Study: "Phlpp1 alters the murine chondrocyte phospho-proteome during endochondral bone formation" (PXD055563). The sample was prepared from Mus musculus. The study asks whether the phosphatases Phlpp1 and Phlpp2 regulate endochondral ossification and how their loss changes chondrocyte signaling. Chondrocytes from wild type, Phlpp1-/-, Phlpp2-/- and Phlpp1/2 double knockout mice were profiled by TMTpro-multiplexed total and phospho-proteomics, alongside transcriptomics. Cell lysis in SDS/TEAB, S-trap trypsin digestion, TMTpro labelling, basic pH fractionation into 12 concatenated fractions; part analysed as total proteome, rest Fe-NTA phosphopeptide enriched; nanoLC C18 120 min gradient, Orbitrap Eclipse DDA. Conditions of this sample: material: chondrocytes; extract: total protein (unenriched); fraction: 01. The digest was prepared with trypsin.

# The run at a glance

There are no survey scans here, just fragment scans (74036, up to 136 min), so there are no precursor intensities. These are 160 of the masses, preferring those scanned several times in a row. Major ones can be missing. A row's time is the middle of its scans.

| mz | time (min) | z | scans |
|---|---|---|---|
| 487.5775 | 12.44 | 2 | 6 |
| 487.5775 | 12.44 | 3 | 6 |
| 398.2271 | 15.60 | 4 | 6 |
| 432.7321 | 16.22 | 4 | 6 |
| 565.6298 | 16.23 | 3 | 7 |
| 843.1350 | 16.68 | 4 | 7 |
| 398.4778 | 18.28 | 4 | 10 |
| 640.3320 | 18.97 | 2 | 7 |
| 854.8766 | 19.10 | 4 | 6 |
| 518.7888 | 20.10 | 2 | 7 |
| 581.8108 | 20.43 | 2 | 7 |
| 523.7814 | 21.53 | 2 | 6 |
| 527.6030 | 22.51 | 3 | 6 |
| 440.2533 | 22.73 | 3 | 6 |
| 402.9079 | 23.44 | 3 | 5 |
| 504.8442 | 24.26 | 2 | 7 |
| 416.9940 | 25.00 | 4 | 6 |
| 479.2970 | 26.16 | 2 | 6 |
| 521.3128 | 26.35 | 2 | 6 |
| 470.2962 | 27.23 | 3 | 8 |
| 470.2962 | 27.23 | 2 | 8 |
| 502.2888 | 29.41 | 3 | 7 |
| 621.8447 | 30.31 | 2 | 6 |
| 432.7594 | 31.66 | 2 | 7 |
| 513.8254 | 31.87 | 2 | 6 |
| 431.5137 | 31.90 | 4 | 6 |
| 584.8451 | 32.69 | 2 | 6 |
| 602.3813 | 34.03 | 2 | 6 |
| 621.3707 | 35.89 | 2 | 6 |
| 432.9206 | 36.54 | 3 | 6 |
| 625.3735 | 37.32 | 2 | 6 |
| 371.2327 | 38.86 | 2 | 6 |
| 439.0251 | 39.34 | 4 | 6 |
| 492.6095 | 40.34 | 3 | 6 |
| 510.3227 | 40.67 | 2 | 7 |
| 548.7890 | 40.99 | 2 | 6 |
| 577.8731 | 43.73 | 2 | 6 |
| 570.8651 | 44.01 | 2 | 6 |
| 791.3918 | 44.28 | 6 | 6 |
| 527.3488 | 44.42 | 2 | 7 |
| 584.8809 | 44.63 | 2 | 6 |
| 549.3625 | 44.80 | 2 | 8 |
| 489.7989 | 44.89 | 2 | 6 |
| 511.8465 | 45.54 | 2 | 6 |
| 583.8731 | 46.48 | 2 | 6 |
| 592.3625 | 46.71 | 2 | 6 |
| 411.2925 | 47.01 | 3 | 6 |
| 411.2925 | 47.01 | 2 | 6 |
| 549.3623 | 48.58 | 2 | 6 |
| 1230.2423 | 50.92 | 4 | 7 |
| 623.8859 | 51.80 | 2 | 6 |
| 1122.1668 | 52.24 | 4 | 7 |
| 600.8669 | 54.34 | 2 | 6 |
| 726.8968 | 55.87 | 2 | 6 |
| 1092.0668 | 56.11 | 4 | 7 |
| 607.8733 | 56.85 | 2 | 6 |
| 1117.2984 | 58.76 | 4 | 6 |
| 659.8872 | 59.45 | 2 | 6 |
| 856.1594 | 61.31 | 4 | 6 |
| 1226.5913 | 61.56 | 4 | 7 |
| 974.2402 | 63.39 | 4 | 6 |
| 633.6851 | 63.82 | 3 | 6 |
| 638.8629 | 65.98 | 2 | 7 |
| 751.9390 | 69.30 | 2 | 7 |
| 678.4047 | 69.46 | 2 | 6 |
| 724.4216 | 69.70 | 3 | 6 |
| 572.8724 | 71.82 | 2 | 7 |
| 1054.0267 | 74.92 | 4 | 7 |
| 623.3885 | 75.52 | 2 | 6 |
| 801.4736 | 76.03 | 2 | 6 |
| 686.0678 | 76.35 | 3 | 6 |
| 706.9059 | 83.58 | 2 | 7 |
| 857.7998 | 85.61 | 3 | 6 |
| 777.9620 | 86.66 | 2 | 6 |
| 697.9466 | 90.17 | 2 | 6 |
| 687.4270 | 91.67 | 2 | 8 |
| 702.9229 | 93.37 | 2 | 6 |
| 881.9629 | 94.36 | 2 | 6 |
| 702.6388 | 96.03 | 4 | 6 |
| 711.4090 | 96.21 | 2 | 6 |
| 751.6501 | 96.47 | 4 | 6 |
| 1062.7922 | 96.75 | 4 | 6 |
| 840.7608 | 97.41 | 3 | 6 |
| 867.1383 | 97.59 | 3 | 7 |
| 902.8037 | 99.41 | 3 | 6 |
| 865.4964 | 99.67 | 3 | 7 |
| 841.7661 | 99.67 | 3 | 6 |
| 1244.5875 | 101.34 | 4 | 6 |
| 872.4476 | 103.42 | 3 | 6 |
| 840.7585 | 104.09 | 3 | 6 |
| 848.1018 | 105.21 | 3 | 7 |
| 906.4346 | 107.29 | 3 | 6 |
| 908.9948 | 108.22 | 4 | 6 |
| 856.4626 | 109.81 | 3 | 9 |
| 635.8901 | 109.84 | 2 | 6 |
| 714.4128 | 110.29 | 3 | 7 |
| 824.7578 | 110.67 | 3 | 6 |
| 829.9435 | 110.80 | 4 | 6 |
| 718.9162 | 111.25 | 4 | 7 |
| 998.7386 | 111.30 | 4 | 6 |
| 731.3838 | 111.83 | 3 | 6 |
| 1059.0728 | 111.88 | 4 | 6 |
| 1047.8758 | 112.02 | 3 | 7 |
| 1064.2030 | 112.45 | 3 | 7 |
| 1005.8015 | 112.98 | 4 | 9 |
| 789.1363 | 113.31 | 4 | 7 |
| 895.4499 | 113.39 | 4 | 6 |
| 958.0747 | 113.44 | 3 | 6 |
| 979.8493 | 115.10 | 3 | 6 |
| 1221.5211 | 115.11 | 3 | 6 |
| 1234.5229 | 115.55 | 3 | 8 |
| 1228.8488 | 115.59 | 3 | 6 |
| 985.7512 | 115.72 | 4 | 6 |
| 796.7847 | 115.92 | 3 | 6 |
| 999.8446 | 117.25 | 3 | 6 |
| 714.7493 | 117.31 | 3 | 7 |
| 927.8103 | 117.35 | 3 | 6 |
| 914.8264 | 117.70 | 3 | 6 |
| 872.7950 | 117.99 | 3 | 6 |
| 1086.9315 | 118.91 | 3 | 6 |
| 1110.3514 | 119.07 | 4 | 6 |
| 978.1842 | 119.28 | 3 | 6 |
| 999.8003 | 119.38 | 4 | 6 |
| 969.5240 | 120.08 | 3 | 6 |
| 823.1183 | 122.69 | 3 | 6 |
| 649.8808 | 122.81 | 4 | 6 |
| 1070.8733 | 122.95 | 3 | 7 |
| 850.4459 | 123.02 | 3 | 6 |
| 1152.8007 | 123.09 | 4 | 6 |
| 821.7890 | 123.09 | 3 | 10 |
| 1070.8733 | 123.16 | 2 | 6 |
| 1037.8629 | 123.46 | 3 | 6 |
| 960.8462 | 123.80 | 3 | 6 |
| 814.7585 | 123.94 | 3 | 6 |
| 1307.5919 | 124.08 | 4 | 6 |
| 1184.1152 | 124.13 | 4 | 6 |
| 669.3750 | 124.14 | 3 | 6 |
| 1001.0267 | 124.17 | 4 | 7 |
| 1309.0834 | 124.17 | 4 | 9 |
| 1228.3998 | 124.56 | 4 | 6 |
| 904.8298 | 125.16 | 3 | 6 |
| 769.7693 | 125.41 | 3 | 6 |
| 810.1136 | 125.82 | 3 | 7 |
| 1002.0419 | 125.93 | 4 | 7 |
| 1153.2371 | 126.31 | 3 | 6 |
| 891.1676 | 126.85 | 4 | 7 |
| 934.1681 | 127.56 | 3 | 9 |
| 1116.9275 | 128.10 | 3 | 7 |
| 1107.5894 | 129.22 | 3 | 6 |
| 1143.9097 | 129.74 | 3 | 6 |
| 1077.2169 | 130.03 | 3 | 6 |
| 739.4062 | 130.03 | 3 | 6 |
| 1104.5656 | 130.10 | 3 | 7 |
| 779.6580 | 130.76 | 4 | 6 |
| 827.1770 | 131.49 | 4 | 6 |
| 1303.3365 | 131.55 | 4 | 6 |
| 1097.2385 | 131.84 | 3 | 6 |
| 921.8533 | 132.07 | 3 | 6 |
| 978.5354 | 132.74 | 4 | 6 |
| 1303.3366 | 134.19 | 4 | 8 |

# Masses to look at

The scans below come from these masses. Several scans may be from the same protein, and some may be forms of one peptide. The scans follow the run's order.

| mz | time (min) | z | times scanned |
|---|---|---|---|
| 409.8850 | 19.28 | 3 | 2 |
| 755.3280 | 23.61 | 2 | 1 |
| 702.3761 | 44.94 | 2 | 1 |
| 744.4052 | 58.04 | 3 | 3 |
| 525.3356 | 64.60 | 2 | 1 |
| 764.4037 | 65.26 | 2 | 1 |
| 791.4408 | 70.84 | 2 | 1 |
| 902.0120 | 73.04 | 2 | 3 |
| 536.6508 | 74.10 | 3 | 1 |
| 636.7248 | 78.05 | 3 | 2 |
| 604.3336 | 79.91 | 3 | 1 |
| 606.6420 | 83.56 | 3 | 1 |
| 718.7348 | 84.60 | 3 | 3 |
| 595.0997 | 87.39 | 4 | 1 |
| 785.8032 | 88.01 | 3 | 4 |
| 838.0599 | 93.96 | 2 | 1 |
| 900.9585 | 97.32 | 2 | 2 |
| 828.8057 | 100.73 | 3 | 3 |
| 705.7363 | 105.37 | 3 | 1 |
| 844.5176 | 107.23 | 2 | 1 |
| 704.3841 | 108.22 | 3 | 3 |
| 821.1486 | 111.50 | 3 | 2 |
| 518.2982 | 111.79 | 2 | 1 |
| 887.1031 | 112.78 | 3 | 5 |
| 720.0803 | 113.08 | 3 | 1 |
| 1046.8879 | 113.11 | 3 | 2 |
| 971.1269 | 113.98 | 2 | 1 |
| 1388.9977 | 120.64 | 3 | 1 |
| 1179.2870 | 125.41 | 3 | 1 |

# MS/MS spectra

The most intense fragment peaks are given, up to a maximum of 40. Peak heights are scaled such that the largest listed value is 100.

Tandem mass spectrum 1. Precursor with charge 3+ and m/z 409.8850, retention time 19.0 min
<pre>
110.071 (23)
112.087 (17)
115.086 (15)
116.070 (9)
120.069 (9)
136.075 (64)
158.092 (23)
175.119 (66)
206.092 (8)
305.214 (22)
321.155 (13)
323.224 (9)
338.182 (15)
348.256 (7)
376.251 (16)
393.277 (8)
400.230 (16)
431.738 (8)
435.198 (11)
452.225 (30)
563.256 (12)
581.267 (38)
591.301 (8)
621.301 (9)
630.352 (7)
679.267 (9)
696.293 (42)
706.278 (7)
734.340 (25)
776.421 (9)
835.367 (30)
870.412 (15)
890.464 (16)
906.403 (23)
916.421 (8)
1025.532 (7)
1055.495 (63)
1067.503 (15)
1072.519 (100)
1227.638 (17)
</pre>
Plausible peptides: {"(tmtpro)-ARDENYR": "99%"}
From: Vitamin K epoxide reductase complex subunit 1 (Vkorc1, Q9CRC0)
Peak identities: Imm-R-NH3 at 112.087, Imm-Y at 136.075, y1-NH3 at 158.092, y1 at 175.119, whole tag at 305.214, y2-NH3 at 321.155, y2 at 338.182, a1 at 348.256, b1 at 376.251, y3-NH3 at 435.198, y3 at 452.225, y4-H2O at 563.256, y4 at 581.267, b3-NH3 at 630.352, y5-NH3 at 679.267, y5 at 696.293, b4 at 776.421, y6-NH3 at 835.367, b5 at 890.464, precursor at 1227.638

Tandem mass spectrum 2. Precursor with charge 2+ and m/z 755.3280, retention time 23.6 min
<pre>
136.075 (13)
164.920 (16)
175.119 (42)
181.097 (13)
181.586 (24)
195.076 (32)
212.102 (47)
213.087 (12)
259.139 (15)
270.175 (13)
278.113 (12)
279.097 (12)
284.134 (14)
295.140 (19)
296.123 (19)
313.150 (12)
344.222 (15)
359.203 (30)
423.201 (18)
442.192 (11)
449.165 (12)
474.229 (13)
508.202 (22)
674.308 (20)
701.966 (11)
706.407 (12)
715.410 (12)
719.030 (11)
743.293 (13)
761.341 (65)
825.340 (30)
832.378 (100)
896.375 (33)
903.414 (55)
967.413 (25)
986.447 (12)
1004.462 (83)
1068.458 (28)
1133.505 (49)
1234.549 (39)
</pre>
Plausible peptides: {"NPTETAASAEDM(ox)TR": "99%"}
From: SH3 domain-binding protein 1 (Sh3bp1, P55194)
Peak identities: y1 at 175.119, b2-NH3 at 195.076, b2 at 212.102, y2-NH3 at 259.139, b3-H2O at 295.140, b3-NH3 at 296.123, b3 at 313.150, y3-CH4SO at 359.203, y3 at 423.201, b4 at 442.192, y4-CH4SO at 474.229, y6-CH4SO at 674.308, y7-CH4SO at 761.341, y7 at 825.340, y8-CH4SO at 832.378, y8 at 896.375, y9-CH4SO at 903.414, y9 at 967.413, y10-CH4SO at 1004.462, y10 at 1068.458, y11-CH4SO at 1133.505, y12-CH4SO at 1234.549

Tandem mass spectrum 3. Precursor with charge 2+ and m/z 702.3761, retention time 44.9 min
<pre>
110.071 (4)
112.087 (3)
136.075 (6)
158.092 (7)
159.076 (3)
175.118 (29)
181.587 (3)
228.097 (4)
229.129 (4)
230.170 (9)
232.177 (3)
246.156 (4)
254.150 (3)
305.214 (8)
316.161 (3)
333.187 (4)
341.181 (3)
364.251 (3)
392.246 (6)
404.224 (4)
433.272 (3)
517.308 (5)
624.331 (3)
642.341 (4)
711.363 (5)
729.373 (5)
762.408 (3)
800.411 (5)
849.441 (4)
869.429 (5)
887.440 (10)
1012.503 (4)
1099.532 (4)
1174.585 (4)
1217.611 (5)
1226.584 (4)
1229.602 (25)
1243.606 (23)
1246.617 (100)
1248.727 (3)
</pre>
Plausible peptides: {"(tmtpro)-SYSSASLASAR": "99%"}
From: UPF0688 protein C1orf174 homolog (Q80WR5)
Peak identities: Imm-R-NH3 at 112.087, Imm-Y at 136.075, y1-NH3 at 158.092, y1 at 175.118, y2-NH3 at 229.129, y2 at 246.156, whole tag at 305.214, y3-NH3 at 316.161, y3 at 333.187, a1 at 364.251, b1 at 392.246, y4 at 404.224, y5 at 517.308, b3-H2O at 624.331, b3 at 642.341, b4-H2O at 711.363, b4 at 729.373, y8 at 762.408, b5 at 800.411, y9 at 849.441, b6-H2O at 869.429, b6 at 887.440, y10 at 1012.503

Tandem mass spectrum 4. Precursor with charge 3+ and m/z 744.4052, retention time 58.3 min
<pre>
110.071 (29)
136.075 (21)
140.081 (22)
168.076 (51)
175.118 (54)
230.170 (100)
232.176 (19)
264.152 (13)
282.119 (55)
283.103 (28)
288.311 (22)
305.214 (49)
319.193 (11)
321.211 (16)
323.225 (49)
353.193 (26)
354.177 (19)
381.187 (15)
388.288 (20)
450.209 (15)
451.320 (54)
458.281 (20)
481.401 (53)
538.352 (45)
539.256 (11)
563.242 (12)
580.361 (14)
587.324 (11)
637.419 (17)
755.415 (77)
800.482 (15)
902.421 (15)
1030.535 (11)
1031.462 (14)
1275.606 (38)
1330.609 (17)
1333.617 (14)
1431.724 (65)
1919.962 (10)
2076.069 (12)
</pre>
Plausible peptides: {"(tmtpro)-K(tmtpro)GYEDDDYVSK(tmtpro)": "99%"}
From: Cyclin-H (Ccnh, Q61458)
Peak identities: Imm-Y at 136.075, whole tag at 305.214, y1 at 451.320, y2 at 538.352, y3 at 637.419, y4 at 800.482, y6 at 1030.535, b7 at 1431.724

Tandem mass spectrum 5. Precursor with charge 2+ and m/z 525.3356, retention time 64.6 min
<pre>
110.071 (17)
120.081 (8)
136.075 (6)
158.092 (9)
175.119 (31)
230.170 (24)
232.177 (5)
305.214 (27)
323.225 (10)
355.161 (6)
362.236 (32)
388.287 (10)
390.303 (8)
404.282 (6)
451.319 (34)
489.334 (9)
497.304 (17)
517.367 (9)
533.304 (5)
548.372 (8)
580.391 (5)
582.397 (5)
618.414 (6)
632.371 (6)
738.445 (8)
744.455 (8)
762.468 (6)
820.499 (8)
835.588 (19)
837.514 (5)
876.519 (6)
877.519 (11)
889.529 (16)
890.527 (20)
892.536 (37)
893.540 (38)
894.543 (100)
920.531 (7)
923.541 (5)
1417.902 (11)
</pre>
Plausible peptides: {"(tmtpro)-LVGTSLR": "90%"}
From: SH3 domain-binding protein 1 (Sh3bp1, P55194)
Peak identities: y1-NH3 at 158.092, y1 at 175.119, whole tag at 305.214, a1 at 390.303, b2 at 517.367, y5 at 533.304, y6 at 632.371, b5-H2O at 744.455, b5 at 762.468

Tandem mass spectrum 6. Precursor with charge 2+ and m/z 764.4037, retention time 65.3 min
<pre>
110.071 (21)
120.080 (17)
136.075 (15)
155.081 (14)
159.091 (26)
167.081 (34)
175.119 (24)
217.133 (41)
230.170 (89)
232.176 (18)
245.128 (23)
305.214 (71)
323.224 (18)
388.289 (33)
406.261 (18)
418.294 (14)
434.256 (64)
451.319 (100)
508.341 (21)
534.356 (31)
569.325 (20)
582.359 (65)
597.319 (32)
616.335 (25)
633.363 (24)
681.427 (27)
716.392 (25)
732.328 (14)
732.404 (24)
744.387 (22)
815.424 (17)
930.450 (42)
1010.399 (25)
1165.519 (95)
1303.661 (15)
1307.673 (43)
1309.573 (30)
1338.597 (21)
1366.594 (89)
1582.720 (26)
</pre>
Plausible peptides: {"(tmtpro)-EYFADM(ox)K(tmtpro)": "99%"}
From: DNA topoisomerase 2-alpha (Top2a, Q01320)
Peak identities: Imm-F at 120.080, Imm-Y at 136.075, whole tag at 305.214, a1 at 406.261, b1 at 434.256, y1 at 451.319, y2-CH4SO at 534.356, a2 at 569.325, b2 at 597.319, a3 at 716.392, precursor-CH4SO^2 at 732.404, b3 at 744.387, b4 at 815.424, b5 at 930.450

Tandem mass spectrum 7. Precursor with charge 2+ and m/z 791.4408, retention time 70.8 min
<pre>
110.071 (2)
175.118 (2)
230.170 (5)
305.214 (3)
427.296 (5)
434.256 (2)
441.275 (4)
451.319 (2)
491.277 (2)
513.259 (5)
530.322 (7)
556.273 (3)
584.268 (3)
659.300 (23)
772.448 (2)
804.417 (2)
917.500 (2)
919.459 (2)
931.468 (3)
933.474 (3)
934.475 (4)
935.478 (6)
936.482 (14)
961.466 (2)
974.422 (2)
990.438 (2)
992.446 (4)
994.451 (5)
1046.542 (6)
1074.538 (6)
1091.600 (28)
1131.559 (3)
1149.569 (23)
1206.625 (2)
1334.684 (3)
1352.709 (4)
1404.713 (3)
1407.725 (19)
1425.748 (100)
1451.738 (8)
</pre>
Plausible peptides: {"(tmtpro)-ADGYVLEGK(tmtpro) + a sodium ion in place of a proton (+21.982 Da) (site open)": "40%"}
From: Small ribosomal subunit protein eS8 (Rps8, P62242), if the peptide is right
Peak identities: whole tag at 305.214, y1 at 451.319, b2 at 491.277, y4 at 772.448, a7 at 1046.542, b7 at 1074.538, y7 at 1091.600, b8 at 1131.559, y8 at 1206.625

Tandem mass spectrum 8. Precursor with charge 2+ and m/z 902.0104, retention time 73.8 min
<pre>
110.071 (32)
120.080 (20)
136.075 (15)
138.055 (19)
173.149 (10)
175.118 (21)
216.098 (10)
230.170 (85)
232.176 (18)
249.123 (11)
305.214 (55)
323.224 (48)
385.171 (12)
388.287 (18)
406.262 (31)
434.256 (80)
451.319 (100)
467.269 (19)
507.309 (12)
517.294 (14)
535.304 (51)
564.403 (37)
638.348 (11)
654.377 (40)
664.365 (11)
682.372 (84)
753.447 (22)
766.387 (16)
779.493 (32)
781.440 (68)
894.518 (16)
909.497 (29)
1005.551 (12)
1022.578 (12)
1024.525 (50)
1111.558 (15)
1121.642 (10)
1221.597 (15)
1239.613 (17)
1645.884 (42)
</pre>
Plausible peptides: {"(tmtpro)-ETFVQDSQLK(tmtpro)": "99%"}
From: G2 and S phase-expressed protein 1 (Gtse1, Q8R080)
Peak identities: Imm-F at 120.080, int(SQ) at 216.098, int(TF) at 249.123, whole tag at 305.214, a1 at 406.262, b1 at 434.256, y1 at 451.319, a2 at 507.309, b2-H2O at 517.294, b2 at 535.304, y2 at 564.403, a3 at 654.377, b3-H2O at 664.365, b3 at 682.372, a4 at 753.447, y4 at 779.493, b4 at 781.440, y5 at 894.518, b5 at 909.497, y6-NH3 at 1005.551, y6 at 1022.578, b6 at 1024.525, b7 at 1111.558, y7 at 1121.642, b8-H2O at 1221.597, b8 at 1239.613

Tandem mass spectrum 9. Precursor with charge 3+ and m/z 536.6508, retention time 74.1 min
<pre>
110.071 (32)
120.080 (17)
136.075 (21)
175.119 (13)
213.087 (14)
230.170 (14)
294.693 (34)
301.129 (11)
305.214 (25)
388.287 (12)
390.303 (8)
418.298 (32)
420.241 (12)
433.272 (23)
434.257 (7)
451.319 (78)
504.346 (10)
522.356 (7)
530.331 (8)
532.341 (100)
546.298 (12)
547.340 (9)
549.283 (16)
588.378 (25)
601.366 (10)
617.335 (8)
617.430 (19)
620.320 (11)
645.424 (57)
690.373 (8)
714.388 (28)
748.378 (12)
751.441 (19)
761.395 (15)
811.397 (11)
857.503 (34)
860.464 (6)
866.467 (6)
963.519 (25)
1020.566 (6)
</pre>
Plausible peptides: {"(tmtpro)-LNLPDYHK(tmtpro)": "99%"}
From: Bromodomain-containing protein 3 (Brd3, Q8K2F0)
Peak identities: Imm-H at 110.071, Imm-Y at 136.075, int(PD) at 213.087, y2^2 at 294.693, int(YH) at 301.129, whole tag at 305.214, a1 at 390.303, b1 at 418.298, y1 at 451.319, a2 at 504.346, b2 at 532.341, y2 at 588.378, a3 at 617.430, b3 at 645.424, y3 at 751.441, b5 at 857.503, y4 at 866.467, y5 at 963.519, b6 at 1020.566

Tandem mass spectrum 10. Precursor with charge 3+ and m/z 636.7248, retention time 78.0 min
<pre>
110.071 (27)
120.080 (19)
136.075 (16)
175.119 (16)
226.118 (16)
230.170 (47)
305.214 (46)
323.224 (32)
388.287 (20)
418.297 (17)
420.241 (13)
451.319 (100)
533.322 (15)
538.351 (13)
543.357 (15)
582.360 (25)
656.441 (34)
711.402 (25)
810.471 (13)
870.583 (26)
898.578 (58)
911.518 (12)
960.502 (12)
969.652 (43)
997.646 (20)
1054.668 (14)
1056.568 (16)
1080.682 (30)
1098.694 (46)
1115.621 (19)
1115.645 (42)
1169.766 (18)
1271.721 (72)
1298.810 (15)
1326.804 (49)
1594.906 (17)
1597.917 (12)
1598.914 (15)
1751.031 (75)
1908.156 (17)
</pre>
Plausible peptides: {"(tmtpro)-RVIPQVTVEMK(tmtpro)": "99%"}
From: DNA topoisomerase 2-alpha (Top2a, Q01320)
Peak identities: whole tag at 305.214, y1 at 451.319, b2-NH3 at 543.357, y2 at 582.360, b3-NH3 at 656.441, y3 at 711.402, y4 at 810.471, a5 at 870.583, b5 at 898.578, y5 at 911.518, a6 at 969.652, b6 at 997.646, b7-H2O at 1080.682, b7 at 1098.694, a9 at 1298.810, b9 at 1326.804, precursor at 1908.156

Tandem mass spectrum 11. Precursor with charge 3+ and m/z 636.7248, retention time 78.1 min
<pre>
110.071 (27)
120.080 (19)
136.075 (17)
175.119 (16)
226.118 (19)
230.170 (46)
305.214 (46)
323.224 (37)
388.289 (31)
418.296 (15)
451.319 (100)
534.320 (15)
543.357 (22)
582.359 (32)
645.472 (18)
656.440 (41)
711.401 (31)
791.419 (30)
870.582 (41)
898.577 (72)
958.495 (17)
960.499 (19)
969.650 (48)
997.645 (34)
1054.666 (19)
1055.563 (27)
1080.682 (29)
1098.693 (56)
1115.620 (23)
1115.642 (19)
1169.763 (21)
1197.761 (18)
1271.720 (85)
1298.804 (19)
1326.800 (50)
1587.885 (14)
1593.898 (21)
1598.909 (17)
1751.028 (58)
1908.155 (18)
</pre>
Same precursor as scan 10 and at about the same time. The peaks in common include that scan's b5, b6, b7, b9, y1, y2 and y3.
Plausible peptides: {"(tmtpro)-RVIPQVTVEMK(tmtpro)": "99%"}
From: DNA topoisomerase 2-alpha (Top2a, Q01320)
Peak identities: whole tag at 305.214, y1 at 451.319, b2-NH3 at 543.357, y2 at 582.359, a3 at 645.472, b3-NH3 at 656.440, y3 at 711.401, a5 at 870.582, b5 at 898.577, a6 at 969.650, b6 at 997.645, b7-H2O at 1080.682, b7 at 1098.693, a8 at 1169.763, b8 at 1197.761, a9 at 1298.804, b9 at 1326.800, precursor at 1908.155

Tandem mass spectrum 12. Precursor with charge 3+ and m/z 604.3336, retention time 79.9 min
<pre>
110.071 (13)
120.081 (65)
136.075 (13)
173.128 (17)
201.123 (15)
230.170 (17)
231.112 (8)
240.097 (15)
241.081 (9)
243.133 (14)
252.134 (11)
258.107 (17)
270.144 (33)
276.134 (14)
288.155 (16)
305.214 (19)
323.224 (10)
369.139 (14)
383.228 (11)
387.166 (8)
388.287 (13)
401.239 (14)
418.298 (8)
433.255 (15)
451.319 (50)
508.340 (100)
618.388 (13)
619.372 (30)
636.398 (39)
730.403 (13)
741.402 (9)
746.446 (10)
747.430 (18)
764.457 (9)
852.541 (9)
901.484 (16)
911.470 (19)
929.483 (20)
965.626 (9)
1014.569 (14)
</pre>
Plausible peptides: {"ISSLLEEQFQQGK(tmtpro)": "99%"}
From: Small ribosomal subunit protein eS8 (Rps8, P62242)
Peak identities: Imm-F at 120.081, a2 at 173.128, b2 at 201.123, int(EQ-H2O) at 240.097, int(LE) at 243.133, int(EQ) at 258.107, b3-H2O at 270.144, int(QF) at 276.134, b3 at 288.155, whole tag at 305.214, b4-H2O at 383.228, b4 at 401.239, y1 at 451.319, y2 at 508.340, y3-H2O at 618.388, y3-NH3 at 619.372, y3 at 636.398, y4-H2O at 746.446, y4-NH3 at 747.430, y4 at 764.457

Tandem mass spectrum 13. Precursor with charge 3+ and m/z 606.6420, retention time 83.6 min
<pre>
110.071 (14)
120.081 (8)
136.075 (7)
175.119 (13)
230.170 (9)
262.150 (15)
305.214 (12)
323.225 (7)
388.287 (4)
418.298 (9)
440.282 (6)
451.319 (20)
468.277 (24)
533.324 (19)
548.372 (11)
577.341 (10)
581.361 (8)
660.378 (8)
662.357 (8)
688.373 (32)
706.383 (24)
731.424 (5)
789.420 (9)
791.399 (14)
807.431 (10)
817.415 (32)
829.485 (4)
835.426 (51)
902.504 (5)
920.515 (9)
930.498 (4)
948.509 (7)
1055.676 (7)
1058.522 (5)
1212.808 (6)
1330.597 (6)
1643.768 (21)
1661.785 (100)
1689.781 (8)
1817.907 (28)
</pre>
Plausible peptides: {"(tmtpro)-SGGMSNELNNIISR plus a sodium ion in place of a proton (+21.982 Da), site not determined": "40%", "(tmtpro)-YYGTSMHERVNR via the M+1 peak": "10%"}
Different peptides fit this precursor.
From: ATP-citrate synthase (Acly, Q91V92), if the peptide is right
Peak identities (top candidate): y1 at 175.119, y2 at 262.150, whole tag at 305.214, y7 at 829.485, b10 at 1330.597, precursor at 1817.907

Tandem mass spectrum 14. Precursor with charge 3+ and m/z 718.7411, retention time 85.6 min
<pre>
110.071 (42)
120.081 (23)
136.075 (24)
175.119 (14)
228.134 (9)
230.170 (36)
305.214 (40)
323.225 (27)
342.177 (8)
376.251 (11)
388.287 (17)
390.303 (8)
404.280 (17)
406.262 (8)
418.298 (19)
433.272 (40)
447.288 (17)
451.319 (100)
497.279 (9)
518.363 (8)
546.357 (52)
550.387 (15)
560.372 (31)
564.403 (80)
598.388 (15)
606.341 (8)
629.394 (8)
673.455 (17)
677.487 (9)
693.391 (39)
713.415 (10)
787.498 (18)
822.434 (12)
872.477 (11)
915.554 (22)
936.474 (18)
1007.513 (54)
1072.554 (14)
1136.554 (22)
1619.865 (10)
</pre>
Plausible peptides: {"(tmtpro)-QIM(ox)ENAEINNIIK(tmtpro)": "99%"}
From: DNA topoisomerase 2-alpha (Top2a, Q01320) (or a close relative)
Peak identities: int(IN) at 228.134, whole tag at 305.214, int(INN) at 342.177, b1 at 433.272, y1 at 451.319, a2 at 518.363, b2 at 546.357, y2 at 564.403, b3-CH4SO at 629.394, y3 at 677.487, b3 at 693.391, b4 at 822.434, b5-CH4SO at 872.477, b5 at 936.474, b6 at 1007.513, b7-CH4SO at 1072.554, b7 at 1136.554

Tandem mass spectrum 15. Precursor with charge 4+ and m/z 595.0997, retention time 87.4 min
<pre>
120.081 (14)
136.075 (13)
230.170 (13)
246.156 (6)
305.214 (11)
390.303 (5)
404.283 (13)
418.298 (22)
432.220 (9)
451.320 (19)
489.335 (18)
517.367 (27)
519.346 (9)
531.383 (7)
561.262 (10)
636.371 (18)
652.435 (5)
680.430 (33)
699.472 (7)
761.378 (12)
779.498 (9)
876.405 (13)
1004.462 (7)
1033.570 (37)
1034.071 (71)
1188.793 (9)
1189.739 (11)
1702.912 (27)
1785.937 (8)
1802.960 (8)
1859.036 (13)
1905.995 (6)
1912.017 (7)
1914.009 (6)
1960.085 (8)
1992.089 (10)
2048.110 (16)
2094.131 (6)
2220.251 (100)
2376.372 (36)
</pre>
Plausible peptides: {"(tmtpro)-LTPEEEEILNK(tmtpro)K(tmtpro) plus a sodium ion in place of a proton (+21.982 Da), site not determined": "40%", "(tmtpro)-IVEQERAAQQLRAEK(tmtpro)": "10%"}
Different peptides fit this precursor.
From: Small ribosomal subunit protein eS8 (Rps8, P62242), if the peptide is right
Peak identities (top candidate): whole tag at 305.214, a1 at 390.303, b1 at 418.298, y1 at 451.320, b2 at 519.346, y10 at 1859.036, y11 at 1960.085

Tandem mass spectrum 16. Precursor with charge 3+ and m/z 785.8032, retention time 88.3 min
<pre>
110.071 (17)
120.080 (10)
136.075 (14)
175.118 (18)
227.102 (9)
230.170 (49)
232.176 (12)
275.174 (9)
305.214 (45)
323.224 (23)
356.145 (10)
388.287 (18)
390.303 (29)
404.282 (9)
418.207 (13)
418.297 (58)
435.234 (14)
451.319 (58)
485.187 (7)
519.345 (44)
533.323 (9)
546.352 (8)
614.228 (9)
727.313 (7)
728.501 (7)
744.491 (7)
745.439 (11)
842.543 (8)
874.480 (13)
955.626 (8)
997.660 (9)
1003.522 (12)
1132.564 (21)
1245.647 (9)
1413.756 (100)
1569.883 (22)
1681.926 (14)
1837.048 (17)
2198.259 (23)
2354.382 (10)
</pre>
Plausible peptides: {"(tmtpro)-LTPEEEEILNK(tmtpro)K(tmtpro)": "99%"}
From: Small ribosomal subunit protein eS8 (Rps8, P62242)
Peak identities: whole tag at 305.214, int(PEE) at 356.145, a1 at 390.303, b1 at 418.297, y1 at 451.319, int(PEEE) at 485.187, b2 at 519.345, int(PEEEE) at 614.228, int(PEEEEI) at 727.313, b4 at 745.439, b5 at 874.480, y3 at 997.660, b6 at 1003.522, b7 at 1132.564, b8 at 1245.647, y10 at 1837.048

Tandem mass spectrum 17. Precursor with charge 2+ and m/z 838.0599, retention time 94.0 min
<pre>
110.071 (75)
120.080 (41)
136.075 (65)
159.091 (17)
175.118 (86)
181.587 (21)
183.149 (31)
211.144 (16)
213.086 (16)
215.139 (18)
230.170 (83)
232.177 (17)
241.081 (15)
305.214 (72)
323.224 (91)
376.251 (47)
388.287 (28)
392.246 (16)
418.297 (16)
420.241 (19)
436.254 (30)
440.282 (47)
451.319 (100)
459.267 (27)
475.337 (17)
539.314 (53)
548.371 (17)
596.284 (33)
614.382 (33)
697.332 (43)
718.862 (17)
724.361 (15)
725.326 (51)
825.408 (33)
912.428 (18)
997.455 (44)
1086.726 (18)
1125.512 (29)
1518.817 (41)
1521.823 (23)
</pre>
Plausible peptides: no confident match

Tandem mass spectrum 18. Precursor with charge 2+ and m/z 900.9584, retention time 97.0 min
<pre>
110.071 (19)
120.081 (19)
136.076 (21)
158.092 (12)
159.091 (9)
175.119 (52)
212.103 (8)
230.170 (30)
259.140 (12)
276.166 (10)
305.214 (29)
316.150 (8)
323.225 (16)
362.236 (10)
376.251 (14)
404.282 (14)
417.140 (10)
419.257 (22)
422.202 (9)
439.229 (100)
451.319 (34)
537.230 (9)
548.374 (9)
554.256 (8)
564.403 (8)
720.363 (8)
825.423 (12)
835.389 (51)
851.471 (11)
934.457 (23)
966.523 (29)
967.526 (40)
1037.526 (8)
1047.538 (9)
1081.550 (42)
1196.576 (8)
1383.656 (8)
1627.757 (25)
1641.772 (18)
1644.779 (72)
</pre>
Plausible peptides: {"(tmtpro)-NWDDVLTVDYTR": "99%"}
From: Protein flightless-1 homolog (Flii, Q9JJ28)
Peak identities: Imm-Y at 136.076, y1-NH3 at 158.092, Imm-W at 159.091, y1 at 175.119, y2-NH3 at 259.140, y2 at 276.166, whole tag at 305.214, int(TVD) at 316.150, int(WDD) at 417.140, b1 at 419.257, y3-NH3 at 422.202, y3 at 439.229, y4-NH3 at 537.230, y4 at 554.256, b3 at 720.363, b4 at 835.389, b5 at 934.457, y8 at 966.523, b6 at 1047.538, y9 at 1081.550, y10 at 1196.576

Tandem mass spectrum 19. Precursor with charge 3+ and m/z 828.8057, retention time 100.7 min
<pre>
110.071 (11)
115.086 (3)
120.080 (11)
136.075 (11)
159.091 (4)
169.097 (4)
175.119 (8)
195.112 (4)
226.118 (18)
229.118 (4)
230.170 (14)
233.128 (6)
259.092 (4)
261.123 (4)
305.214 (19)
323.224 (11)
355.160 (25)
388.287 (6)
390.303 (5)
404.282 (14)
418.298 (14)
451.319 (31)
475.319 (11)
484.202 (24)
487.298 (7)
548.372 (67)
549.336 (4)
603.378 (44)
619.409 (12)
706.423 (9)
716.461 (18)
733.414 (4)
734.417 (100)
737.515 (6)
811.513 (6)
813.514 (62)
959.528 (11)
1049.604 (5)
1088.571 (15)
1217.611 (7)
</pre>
Plausible peptides: {"(tmtpro)-VAQMPQEEVELLPPAPK(tmtpro)": "99%"}
From: Bromodomain-containing protein 3 (Brd3, Q8K2F0)
Peak identities: int(PA) at 169.097, int(PP) at 195.112, int(PQ) at 226.118, int(EV) at 229.118, int(EE) at 259.092, whole tag at 305.214, int(PQE) at 355.160, b1 at 404.282, y1 at 451.319, b2 at 475.319, int(PQEE) at 484.202, y2 at 548.372, b3 at 603.378, y3 at 619.409, a4 at 706.423, y4 at 716.461, b4 at 734.417, y5 at 813.514, b6 at 959.528, b7 at 1088.571, b8 at 1217.611

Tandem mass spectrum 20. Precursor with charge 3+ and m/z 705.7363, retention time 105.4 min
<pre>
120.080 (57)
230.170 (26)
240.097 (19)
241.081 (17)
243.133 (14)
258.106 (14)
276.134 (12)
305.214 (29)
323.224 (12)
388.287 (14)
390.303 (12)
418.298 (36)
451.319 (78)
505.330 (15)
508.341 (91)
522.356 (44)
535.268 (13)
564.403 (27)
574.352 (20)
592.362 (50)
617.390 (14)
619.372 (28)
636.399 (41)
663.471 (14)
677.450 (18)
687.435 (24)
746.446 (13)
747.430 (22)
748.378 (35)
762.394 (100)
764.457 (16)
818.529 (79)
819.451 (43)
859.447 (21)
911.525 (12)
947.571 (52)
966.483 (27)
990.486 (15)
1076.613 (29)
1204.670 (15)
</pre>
Against scan 12, this peptide measures about 304.21 Da heavier. The peaks in common include scan 12's y1, y2, y3 and y4. Moved by the same mass: that scan's b2 to 505.330, b3 to 592.362.
Plausible peptides: {"(tmtpro)-ISSLLEEQFQQGK(tmtpro)": "99%"}
From: Small ribosomal subunit protein eS8 (Rps8, P62242)
Peak identities: Imm-F at 120.080, int(EQ-H2O) at 240.097, int(LE) at 243.133, int(EQ) at 258.106, int(QF) at 276.134, whole tag at 305.214, a1 at 390.303, b1 at 418.298, y1 at 451.319, b2 at 505.330, y2 at 508.341, b3-H2O at 574.352, b3 at 592.362, y3-NH3 at 619.372, y3 at 636.399, b4-H2O at 687.435, y4-H2O at 746.446, y4-NH3 at 747.430, y4 at 764.457, b5 at 818.529, y5 at 911.525, b6 at 947.571, b7 at 1076.613, b8 at 1204.670

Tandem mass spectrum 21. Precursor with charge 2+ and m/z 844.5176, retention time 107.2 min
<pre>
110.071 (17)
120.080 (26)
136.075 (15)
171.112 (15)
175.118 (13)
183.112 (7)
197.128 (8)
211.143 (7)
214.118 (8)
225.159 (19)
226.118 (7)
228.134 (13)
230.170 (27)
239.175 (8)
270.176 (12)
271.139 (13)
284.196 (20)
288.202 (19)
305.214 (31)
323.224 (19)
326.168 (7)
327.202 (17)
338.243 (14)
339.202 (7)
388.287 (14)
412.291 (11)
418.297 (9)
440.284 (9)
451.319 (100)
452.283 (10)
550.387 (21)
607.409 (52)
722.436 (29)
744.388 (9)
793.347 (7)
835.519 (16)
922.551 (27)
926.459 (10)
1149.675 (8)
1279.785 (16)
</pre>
Plausible peptides: {"LGLVGVNLSLDGVK(tmtpro)": "99%"}
From: ATP-citrate synthase (Acly, Q91V92)
Peak identities: b2 at 171.112, int(VN) at 214.118, int(NL) at 228.134, int(GVN) at 271.139, b3 at 284.196, whole tag at 305.214, int(VNL) at 327.202, a5 at 412.291, b5 at 440.284, y1 at 451.319, y2 at 550.387, y3 at 607.409, y4 at 722.436, y5 at 835.519, y6 at 922.551, y8 at 1149.675

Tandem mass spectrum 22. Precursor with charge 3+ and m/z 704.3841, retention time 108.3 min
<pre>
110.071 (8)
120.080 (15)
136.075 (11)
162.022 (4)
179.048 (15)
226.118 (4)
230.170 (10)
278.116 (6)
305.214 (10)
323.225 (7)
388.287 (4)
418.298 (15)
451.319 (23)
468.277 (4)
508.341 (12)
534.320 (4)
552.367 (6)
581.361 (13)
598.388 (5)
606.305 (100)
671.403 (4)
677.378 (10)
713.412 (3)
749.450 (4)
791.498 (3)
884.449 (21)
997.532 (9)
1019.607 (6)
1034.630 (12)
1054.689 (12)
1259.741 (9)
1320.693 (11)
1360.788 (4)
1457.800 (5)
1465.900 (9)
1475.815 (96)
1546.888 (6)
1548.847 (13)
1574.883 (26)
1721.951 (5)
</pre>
Plausible peptides: {"(tmtpro)-YLMGDLLGEGSYGK(tmtpro)": "99%"}
From: Serine/threonine-protein kinase STK11 (Stk11, Q9WTK7)
Peak identities: Imm-Y at 136.075, whole tag at 305.214, y1 at 451.319, b1 at 468.277, y2 at 508.341, b2 at 581.361, y3 at 671.403, b5 at 884.449, b6 at 997.532

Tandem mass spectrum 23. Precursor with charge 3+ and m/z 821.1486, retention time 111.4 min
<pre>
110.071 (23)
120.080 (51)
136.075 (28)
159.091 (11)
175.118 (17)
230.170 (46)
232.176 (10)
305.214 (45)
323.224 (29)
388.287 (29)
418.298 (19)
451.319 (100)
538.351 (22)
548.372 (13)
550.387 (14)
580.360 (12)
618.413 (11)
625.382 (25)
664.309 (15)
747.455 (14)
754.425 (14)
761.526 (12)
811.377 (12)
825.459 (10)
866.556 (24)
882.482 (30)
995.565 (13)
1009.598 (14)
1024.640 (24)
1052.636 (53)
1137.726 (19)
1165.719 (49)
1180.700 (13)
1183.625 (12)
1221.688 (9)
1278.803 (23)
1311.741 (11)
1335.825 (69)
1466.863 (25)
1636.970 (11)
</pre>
Plausible peptides: {"(tmtpro)-K(tmtpro)EWLLGMLGAESSK(tmtpro)": "99%"}
From: DNA topoisomerase 2-alpha (Top2a, Q01320)
Peak identities: Imm-W at 159.091, whole tag at 305.214, y1 at 451.319, y2 at 538.351, y3 at 625.382, y4 at 754.425, y5 at 825.459, b2 at 866.556, y6 at 882.482, y7 at 995.565, a3 at 1024.640, b3 at 1052.636, a4 at 1137.726, b4 at 1165.719, y9 at 1183.625, b5 at 1278.803, b6 at 1335.825, b7 at 1466.863, b9 at 1636.970

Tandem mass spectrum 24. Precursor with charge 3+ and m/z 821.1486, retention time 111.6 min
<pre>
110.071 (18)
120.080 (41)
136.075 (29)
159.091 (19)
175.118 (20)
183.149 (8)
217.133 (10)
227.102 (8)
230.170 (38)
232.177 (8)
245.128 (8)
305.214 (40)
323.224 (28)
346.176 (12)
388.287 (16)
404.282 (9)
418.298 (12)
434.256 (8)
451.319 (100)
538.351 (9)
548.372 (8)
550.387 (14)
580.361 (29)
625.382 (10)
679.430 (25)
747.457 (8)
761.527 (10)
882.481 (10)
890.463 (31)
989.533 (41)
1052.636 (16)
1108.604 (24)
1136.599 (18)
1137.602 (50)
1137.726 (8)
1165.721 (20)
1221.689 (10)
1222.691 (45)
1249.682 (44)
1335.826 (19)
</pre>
The same precursor as scan 23 and at about the same time. Recurring here: that scan's b3, b4, b6, y1, y2, y3 and y6.
Plausible peptides: {"(tmtpro)-K(tmtpro)EWLLGMLGAESSK(tmtpro)": "95%"}
From: DNA topoisomerase 2-alpha (Top2a, Q01320)
Peak identities: Imm-W at 159.091, whole tag at 305.214, y1 at 451.319, y2 at 538.351, y3 at 625.382, y6 at 882.481, b3 at 1052.636, y8-H2O at 1108.604, a4 at 1137.726, b4 at 1165.721, b6 at 1335.826
Another precursor seems to contribute: (tmtpro)-REGNEVFLPFTWVEK(tmtpro) (3+, m/z 820.46): y2 at 580.361, y3 at 679.430, b5 at 890.463, b6 at 989.533, b7 at 1136.599, b8 at 1249.682

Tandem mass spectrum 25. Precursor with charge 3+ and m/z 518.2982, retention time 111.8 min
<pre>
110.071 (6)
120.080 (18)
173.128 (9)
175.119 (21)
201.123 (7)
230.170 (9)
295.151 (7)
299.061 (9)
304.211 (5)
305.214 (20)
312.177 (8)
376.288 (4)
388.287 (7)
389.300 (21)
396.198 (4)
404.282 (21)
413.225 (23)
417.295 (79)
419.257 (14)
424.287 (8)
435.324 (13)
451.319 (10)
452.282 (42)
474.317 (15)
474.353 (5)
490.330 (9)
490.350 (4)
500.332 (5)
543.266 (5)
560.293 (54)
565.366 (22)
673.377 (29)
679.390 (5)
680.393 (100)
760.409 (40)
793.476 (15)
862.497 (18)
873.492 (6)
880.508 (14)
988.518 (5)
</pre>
Plausible peptides: {"(tmtpro)-FLDLSLFTHR": "99%"}
From: Monocarboxylate transporter 1 (Slc16a1, P53986)
Peak identities: Imm-H at 110.071, Imm-F at 120.080, int(LS-CO) at 173.128, y1 at 175.119, int(LS) at 201.123, y2-NH3 at 295.151, whole tag at 305.214, y2 at 312.177, y3-NH3 at 396.198, y3 at 413.225, a1 at 424.287, b1 at 452.282, y4-NH3 at 543.266, y4 at 560.293, b2 at 565.366, y5 at 673.377, b3 at 680.393, y6 at 760.409, b4 at 793.476, b5-H2O at 862.497, y7 at 873.492, b5 at 880.508, y8 at 988.518

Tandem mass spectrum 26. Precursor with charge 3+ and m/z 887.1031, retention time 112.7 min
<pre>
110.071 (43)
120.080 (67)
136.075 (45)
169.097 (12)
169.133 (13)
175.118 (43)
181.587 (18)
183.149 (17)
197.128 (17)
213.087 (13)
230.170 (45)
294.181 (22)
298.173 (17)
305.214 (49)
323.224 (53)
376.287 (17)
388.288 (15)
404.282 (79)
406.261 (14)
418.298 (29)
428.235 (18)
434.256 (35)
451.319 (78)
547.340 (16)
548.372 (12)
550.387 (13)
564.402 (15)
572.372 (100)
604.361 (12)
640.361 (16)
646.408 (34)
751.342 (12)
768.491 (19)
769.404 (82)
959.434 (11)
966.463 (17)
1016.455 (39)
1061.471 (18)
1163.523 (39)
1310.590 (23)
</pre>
Plausible peptides: {"(tmtpro)-VPAPVTMDSFFFGC(cam)ELSGHTR": "90%"}
From: Nucleoplasmin-3 (Npm3, Q9CPP0)
Peak identities: Imm-H at 110.071, Imm-F at 120.080, y1 at 175.118, int(PVT) at 298.173, whole tag at 305.214, a1 at 376.287, b1 at 404.282, b3 at 572.372, b5 at 768.491, y8 at 959.434, y9 at 1016.455, y10 at 1163.523, y11 at 1310.590

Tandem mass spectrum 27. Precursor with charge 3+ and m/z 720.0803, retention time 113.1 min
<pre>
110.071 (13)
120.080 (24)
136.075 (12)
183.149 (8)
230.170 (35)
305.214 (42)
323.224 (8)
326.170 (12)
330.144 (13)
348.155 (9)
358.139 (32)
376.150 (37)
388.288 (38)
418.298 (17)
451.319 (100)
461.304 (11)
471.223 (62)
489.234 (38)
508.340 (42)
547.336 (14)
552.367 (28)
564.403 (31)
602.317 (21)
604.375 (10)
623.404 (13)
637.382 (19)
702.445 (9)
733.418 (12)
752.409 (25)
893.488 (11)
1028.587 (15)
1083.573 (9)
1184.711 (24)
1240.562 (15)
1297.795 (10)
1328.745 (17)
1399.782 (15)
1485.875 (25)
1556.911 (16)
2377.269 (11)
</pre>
Plausible peptides: {"(tmtpro)-SINNPDMRVQILK(tmtpro) and a sodium ion in place of a proton (+21.982 Da), position not fixed by the fragments": "40%"}
From: ATP-citrate synthase (Acly, Q91V92), if the peptide is right
Peak identities: whole tag at 305.214, y1 at 451.319, y2 at 564.403, b4 at 733.418, y8 at 1328.745

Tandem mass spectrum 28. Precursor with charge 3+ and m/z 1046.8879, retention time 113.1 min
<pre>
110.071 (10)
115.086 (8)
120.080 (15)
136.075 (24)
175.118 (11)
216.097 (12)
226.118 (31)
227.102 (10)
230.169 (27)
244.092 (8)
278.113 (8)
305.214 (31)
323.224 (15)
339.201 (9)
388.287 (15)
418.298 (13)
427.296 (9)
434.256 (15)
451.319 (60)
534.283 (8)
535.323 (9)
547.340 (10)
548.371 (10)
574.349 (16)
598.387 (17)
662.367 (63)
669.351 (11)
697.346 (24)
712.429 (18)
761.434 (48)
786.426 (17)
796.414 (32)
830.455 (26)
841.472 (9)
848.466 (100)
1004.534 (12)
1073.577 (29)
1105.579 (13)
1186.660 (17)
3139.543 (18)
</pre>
Plausible peptides: {"(tmtpro)-ELDVSPQLSQYNLELTYENFK(tmtpro)": "99%"}
From: tRNA (guanine(37)-N(1))-methyltransferase (Trmt5, Q9D0C4)
Peak identities: Imm-F at 120.080, Imm-Y at 136.075, int(SQ) at 216.097, int(PQ) at 226.118, int(EN) at 244.092, int(YN) at 278.113, whole tag at 305.214, int(PQL) at 339.201, b1 at 434.256, y1 at 451.319, b2 at 547.340, y2 at 598.387, b3 at 662.367, y3 at 712.429, b4 at 761.434, b5-H2O at 830.455, y4 at 841.472, b5 at 848.466, y5 at 1004.534, b7 at 1073.577, y6 at 1105.579, b8 at 1186.660

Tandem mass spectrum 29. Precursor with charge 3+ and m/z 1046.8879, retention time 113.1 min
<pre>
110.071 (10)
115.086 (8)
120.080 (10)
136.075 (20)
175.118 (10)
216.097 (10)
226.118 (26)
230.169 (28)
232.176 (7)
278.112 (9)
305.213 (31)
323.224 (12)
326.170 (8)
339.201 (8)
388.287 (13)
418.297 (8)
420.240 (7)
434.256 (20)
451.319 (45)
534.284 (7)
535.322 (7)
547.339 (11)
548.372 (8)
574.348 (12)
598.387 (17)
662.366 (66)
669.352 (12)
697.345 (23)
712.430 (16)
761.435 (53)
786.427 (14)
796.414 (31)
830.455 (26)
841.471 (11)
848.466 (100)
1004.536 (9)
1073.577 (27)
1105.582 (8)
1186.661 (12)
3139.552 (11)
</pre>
The same precursor as scan 28 and at about the same time. Shared peaks include that scan's b7, b8, y1, y2, y3, y4, y5 and y6.
Plausible peptides: {"(tmtpro)-ELDVSPQLSQYNLELTYENFK(tmtpro)": "99%"}
From: tRNA (guanine(37)-N(1))-methyltransferase (Trmt5, Q9D0C4)
Peak identities: Imm-F at 120.080, Imm-Y at 136.075, int(SQ) at 216.097, int(PQ) at 226.118, int(YN) at 278.112, whole tag at 305.213, int(PQL) at 339.201, b1 at 434.256, y1 at 451.319, b2 at 547.339, y2 at 598.387, b3 at 662.366, y3 at 712.430, b4 at 761.435, b5-H2O at 830.455, y4 at 841.471, b5 at 848.466, y5 at 1004.536, b7 at 1073.577, y6 at 1105.582, b8 at 1186.661

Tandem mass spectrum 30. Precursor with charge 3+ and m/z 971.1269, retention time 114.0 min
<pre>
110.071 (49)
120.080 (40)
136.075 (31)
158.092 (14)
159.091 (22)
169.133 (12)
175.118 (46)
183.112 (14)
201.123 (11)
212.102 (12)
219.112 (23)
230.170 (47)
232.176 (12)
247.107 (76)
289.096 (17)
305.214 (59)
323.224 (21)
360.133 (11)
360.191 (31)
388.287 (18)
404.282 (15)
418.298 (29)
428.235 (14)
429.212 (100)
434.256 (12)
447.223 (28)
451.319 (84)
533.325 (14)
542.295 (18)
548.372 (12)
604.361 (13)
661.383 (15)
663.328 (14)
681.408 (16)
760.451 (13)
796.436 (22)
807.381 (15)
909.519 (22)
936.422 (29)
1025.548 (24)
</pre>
Plausible peptides: {"(tmtpro)-ENDSGEVNWDAFSMPELHNFLR": "90%"}
From: Ras association domain-containing protein 1 (Rassf1, Q99MK9)
Peak identities: Imm-H at 110.071, Imm-F at 120.080, y1-NH3 at 158.092, Imm-W at 159.091, y1 at 175.118, whole tag at 305.214, b1 at 434.256, b3 at 663.328, b5 at 807.381, b6 at 936.422, y8 at 1025.548

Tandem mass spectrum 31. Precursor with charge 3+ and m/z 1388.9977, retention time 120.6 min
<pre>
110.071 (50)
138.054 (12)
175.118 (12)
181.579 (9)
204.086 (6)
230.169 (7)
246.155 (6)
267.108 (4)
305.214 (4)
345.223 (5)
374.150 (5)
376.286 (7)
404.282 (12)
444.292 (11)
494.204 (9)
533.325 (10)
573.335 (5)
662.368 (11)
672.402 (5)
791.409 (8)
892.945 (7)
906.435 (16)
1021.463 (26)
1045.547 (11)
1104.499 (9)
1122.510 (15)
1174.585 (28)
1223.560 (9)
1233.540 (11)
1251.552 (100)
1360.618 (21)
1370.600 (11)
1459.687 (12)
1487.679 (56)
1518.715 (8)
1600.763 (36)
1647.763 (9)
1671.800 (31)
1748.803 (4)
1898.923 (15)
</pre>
Plausible peptides: {"(tmtpro)-VEEEDDTEHVLALNMLC(cam)LTEGATDEC(cam)NVVEVVAR via the M+1 peak": "99%"}
From: Nucleoplasmin-3 (Npm3, Q9CPP0)
Peak identities: Imm-H at 110.071, y1 at 175.118, y2 at 246.155, int(EH) at 267.108, whole tag at 305.214, y3 at 345.223, int(C(cam)NV) at 374.150, a1 at 376.286, b1 at 404.282, y4 at 444.292, b2 at 533.325, y5 at 573.335, b3 at 662.368, y6 at 672.402, b4 at 791.409, b13^2 at 892.945, b5 at 906.435, b6 at 1021.463, y9 at 1045.547, b7-H2O at 1104.499, b7 at 1122.510, y10 at 1174.585, a8 at 1223.560, b8-H2O at 1233.540, b8 at 1251.552, b9-H2O at 1370.600, a10 at 1459.687, b10 at 1487.679, y14 at 1518.715, b11 at 1600.763, y15 at 1647.763, b12 at 1671.800, y16 at 1748.803, b14 at 1898.923

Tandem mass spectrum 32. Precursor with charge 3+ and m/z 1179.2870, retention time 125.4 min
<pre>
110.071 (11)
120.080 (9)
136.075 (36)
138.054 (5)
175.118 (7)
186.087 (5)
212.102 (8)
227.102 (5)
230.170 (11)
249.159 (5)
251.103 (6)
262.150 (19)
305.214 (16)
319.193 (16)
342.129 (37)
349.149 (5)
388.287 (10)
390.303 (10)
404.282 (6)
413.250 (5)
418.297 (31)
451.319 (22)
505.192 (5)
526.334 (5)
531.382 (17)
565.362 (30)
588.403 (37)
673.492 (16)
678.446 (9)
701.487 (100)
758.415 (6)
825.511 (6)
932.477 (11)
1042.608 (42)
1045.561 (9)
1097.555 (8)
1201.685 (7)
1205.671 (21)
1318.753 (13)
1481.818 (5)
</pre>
Plausible peptides: {"(tmtpro)-LLGLPEDYLYGQSTSYLTYNDFINK(tmtpro)": "99%"}
From: DNA topoisomerase 2-alpha (Top2a, Q01320)
Peak identities: Imm-F at 120.080, Imm-Y at 136.075, int(GQ) at 186.087, int(PE) at 227.102, int(SY) at 251.103, whole tag at 305.214, int(PED) at 342.129, int(YGQ) at 349.149, a1 at 390.303, b1 at 418.297, y1 at 451.319, int(PEDY) at 505.192, b2 at 531.382, y2 at 565.362, b3 at 588.403, a4 at 673.492, y3 at 678.446, b4 at 701.487, y4 at 825.511, b7 at 1042.608, b8 at 1205.671, b9 at 1318.753, b10 at 1481.818

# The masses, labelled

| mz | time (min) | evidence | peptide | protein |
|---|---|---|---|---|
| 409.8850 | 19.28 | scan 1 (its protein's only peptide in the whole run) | (tmtpro)-ARDENYR | Vkorc1 (rests on one peptide) |
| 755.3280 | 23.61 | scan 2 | NPTETAASAEDM(ox)TR | Sh3bp1 |
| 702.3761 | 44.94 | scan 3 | (tmtpro)-SYSSASLASAR | UPF0688 protein C1orf174 homolog (Q80WR5) |
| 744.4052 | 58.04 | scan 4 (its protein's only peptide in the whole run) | (tmtpro)-K(tmtpro)GYEDDDYVSK(tmtpro) | Ccnh (rests on one peptide) |
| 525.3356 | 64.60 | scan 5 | (tmtpro)-LVGTSLR | Sh3bp1 |
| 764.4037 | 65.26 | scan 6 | (tmtpro)-EYFADM(ox)K(tmtpro) | Top2a |
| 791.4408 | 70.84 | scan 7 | (tmtpro)-ADGYVLEGK(tmtpro) + a sodium ion in place of a proton (+21.982 Da) (site open) (only a guess) | Rps8, if the peptide is right |
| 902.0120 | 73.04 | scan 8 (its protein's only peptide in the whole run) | (tmtpro)-ETFVQDSQLK(tmtpro) | Gtse1 (rests on one peptide) |
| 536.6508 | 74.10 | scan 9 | (tmtpro)-LNLPDYHK(tmtpro) | Brd3 |
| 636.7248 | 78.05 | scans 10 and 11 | (tmtpro)-RVIPQVTVEMK(tmtpro) | Top2a |
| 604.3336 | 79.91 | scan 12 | ISSLLEEQFQQGK(tmtpro) | Rps8 |
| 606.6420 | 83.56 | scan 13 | (tmtpro)-SGGMSNELNNIISR with a sodium ion in place of a proton (+21.982 Da); the site is not settled (only a guess) | Acly, if the peptide is right |
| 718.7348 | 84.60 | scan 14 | (tmtpro)-QIM(ox)ENAEINNIIK(tmtpro) | Top2a (or a close relative) |
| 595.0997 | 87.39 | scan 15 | (tmtpro)-LTPEEEEILNK(tmtpro)K(tmtpro) + a sodium ion in place of a proton (+21.982 Da) (site open) (only a guess) | Rps8, if the peptide is right |
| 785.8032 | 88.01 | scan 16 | (tmtpro)-LTPEEEEILNK(tmtpro)K(tmtpro) | Rps8 |
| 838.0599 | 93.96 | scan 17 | unassigned | - |
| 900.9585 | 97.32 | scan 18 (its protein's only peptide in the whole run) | (tmtpro)-NWDDVLTVDYTR | Flii (rests on one peptide) |
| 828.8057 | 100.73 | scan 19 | (tmtpro)-VAQMPQEEVELLPPAPK(tmtpro) | Brd3 |
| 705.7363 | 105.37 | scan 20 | (tmtpro)-ISSLLEEQFQQGK(tmtpro) | Rps8 |
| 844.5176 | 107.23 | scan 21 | LGLVGVNLSLDGVK(tmtpro) | Acly |
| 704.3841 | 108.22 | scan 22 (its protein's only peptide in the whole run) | (tmtpro)-YLMGDLLGEGSYGK(tmtpro) | Stk11 (rests on one peptide) |
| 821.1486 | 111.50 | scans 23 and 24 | (tmtpro)-K(tmtpro)EWLLGMLGAESSK(tmtpro) | Top2a |
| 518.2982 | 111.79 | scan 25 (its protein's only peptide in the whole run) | (tmtpro)-FLDLSLFTHR | Slc16a1 (rests on one peptide) |
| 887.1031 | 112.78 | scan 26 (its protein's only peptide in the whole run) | (tmtpro)-VPAPVTMDSFFFGC(cam)ELSGHTR | Npm3 (rests on one peptide) |
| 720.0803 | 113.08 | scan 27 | (tmtpro)-SINNPDMRVQILK(tmtpro) and a sodium ion in place of a proton (+21.982 Da), position not fixed by the fragments (only a guess) | Acly, if the peptide is right |
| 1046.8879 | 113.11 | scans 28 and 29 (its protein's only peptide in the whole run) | (tmtpro)-ELDVSPQLSQYNLELTYENFK(tmtpro) | Trmt5 (rests on one peptide) |
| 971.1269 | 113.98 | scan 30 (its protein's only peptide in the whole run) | (tmtpro)-ENDSGEVNWDAFSMPELHNFLR | Rassf1 (rests on one peptide) |
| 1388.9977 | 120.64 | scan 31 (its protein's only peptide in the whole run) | (tmtpro)-VEEEDDTEHVLALNMLC(cam)LTEGATDEC(cam)NVVEVVAR via the M+1 peak | Npm3 (rests on one peptide) |
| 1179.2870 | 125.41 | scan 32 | (tmtpro)-LLGLPEDYLYGQSTSYLTYNDFINK(tmtpro) | Top2a |

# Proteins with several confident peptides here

- Scans 2 and 5: 2 peptides of SH3 domain-binding protein 1 (Sh3bp1, P55194). These scans cover residues 541-554 and 600-606 of its 680 residues.
- Scans 6, 10, 11, 14, 23, 24 and 32: 5 peptides of DNA topoisomerase 2-alpha (Top2a, Q01320). These scans cover residues 499-511, 625-631, 676-700, 1033-1046 and 1216-1226 of its 1528 residues. 1 of the peptides could also come from a close relative.
- Scans 9 and 19: 2 peptides of Bromodomain-containing protein 3 (Brd3, Q8K2F0). These scans cover residues 67-74 and 136-152 of its 726 residues.
- Scans 12, 16 and 20: 2 peptides of Small ribosomal subunit protein eS8 (Rps8, P62242). These scans cover residues 129-140 and 158-170 of its 208 residues. Scans 7 and 15 may belong here too.
- Scans 26 and 31: 2 peptides of Nucleoplasmin-3 (Npm3, Q9CPP0). These scans cover residues 28-48 and 54-87 of its 175 residues.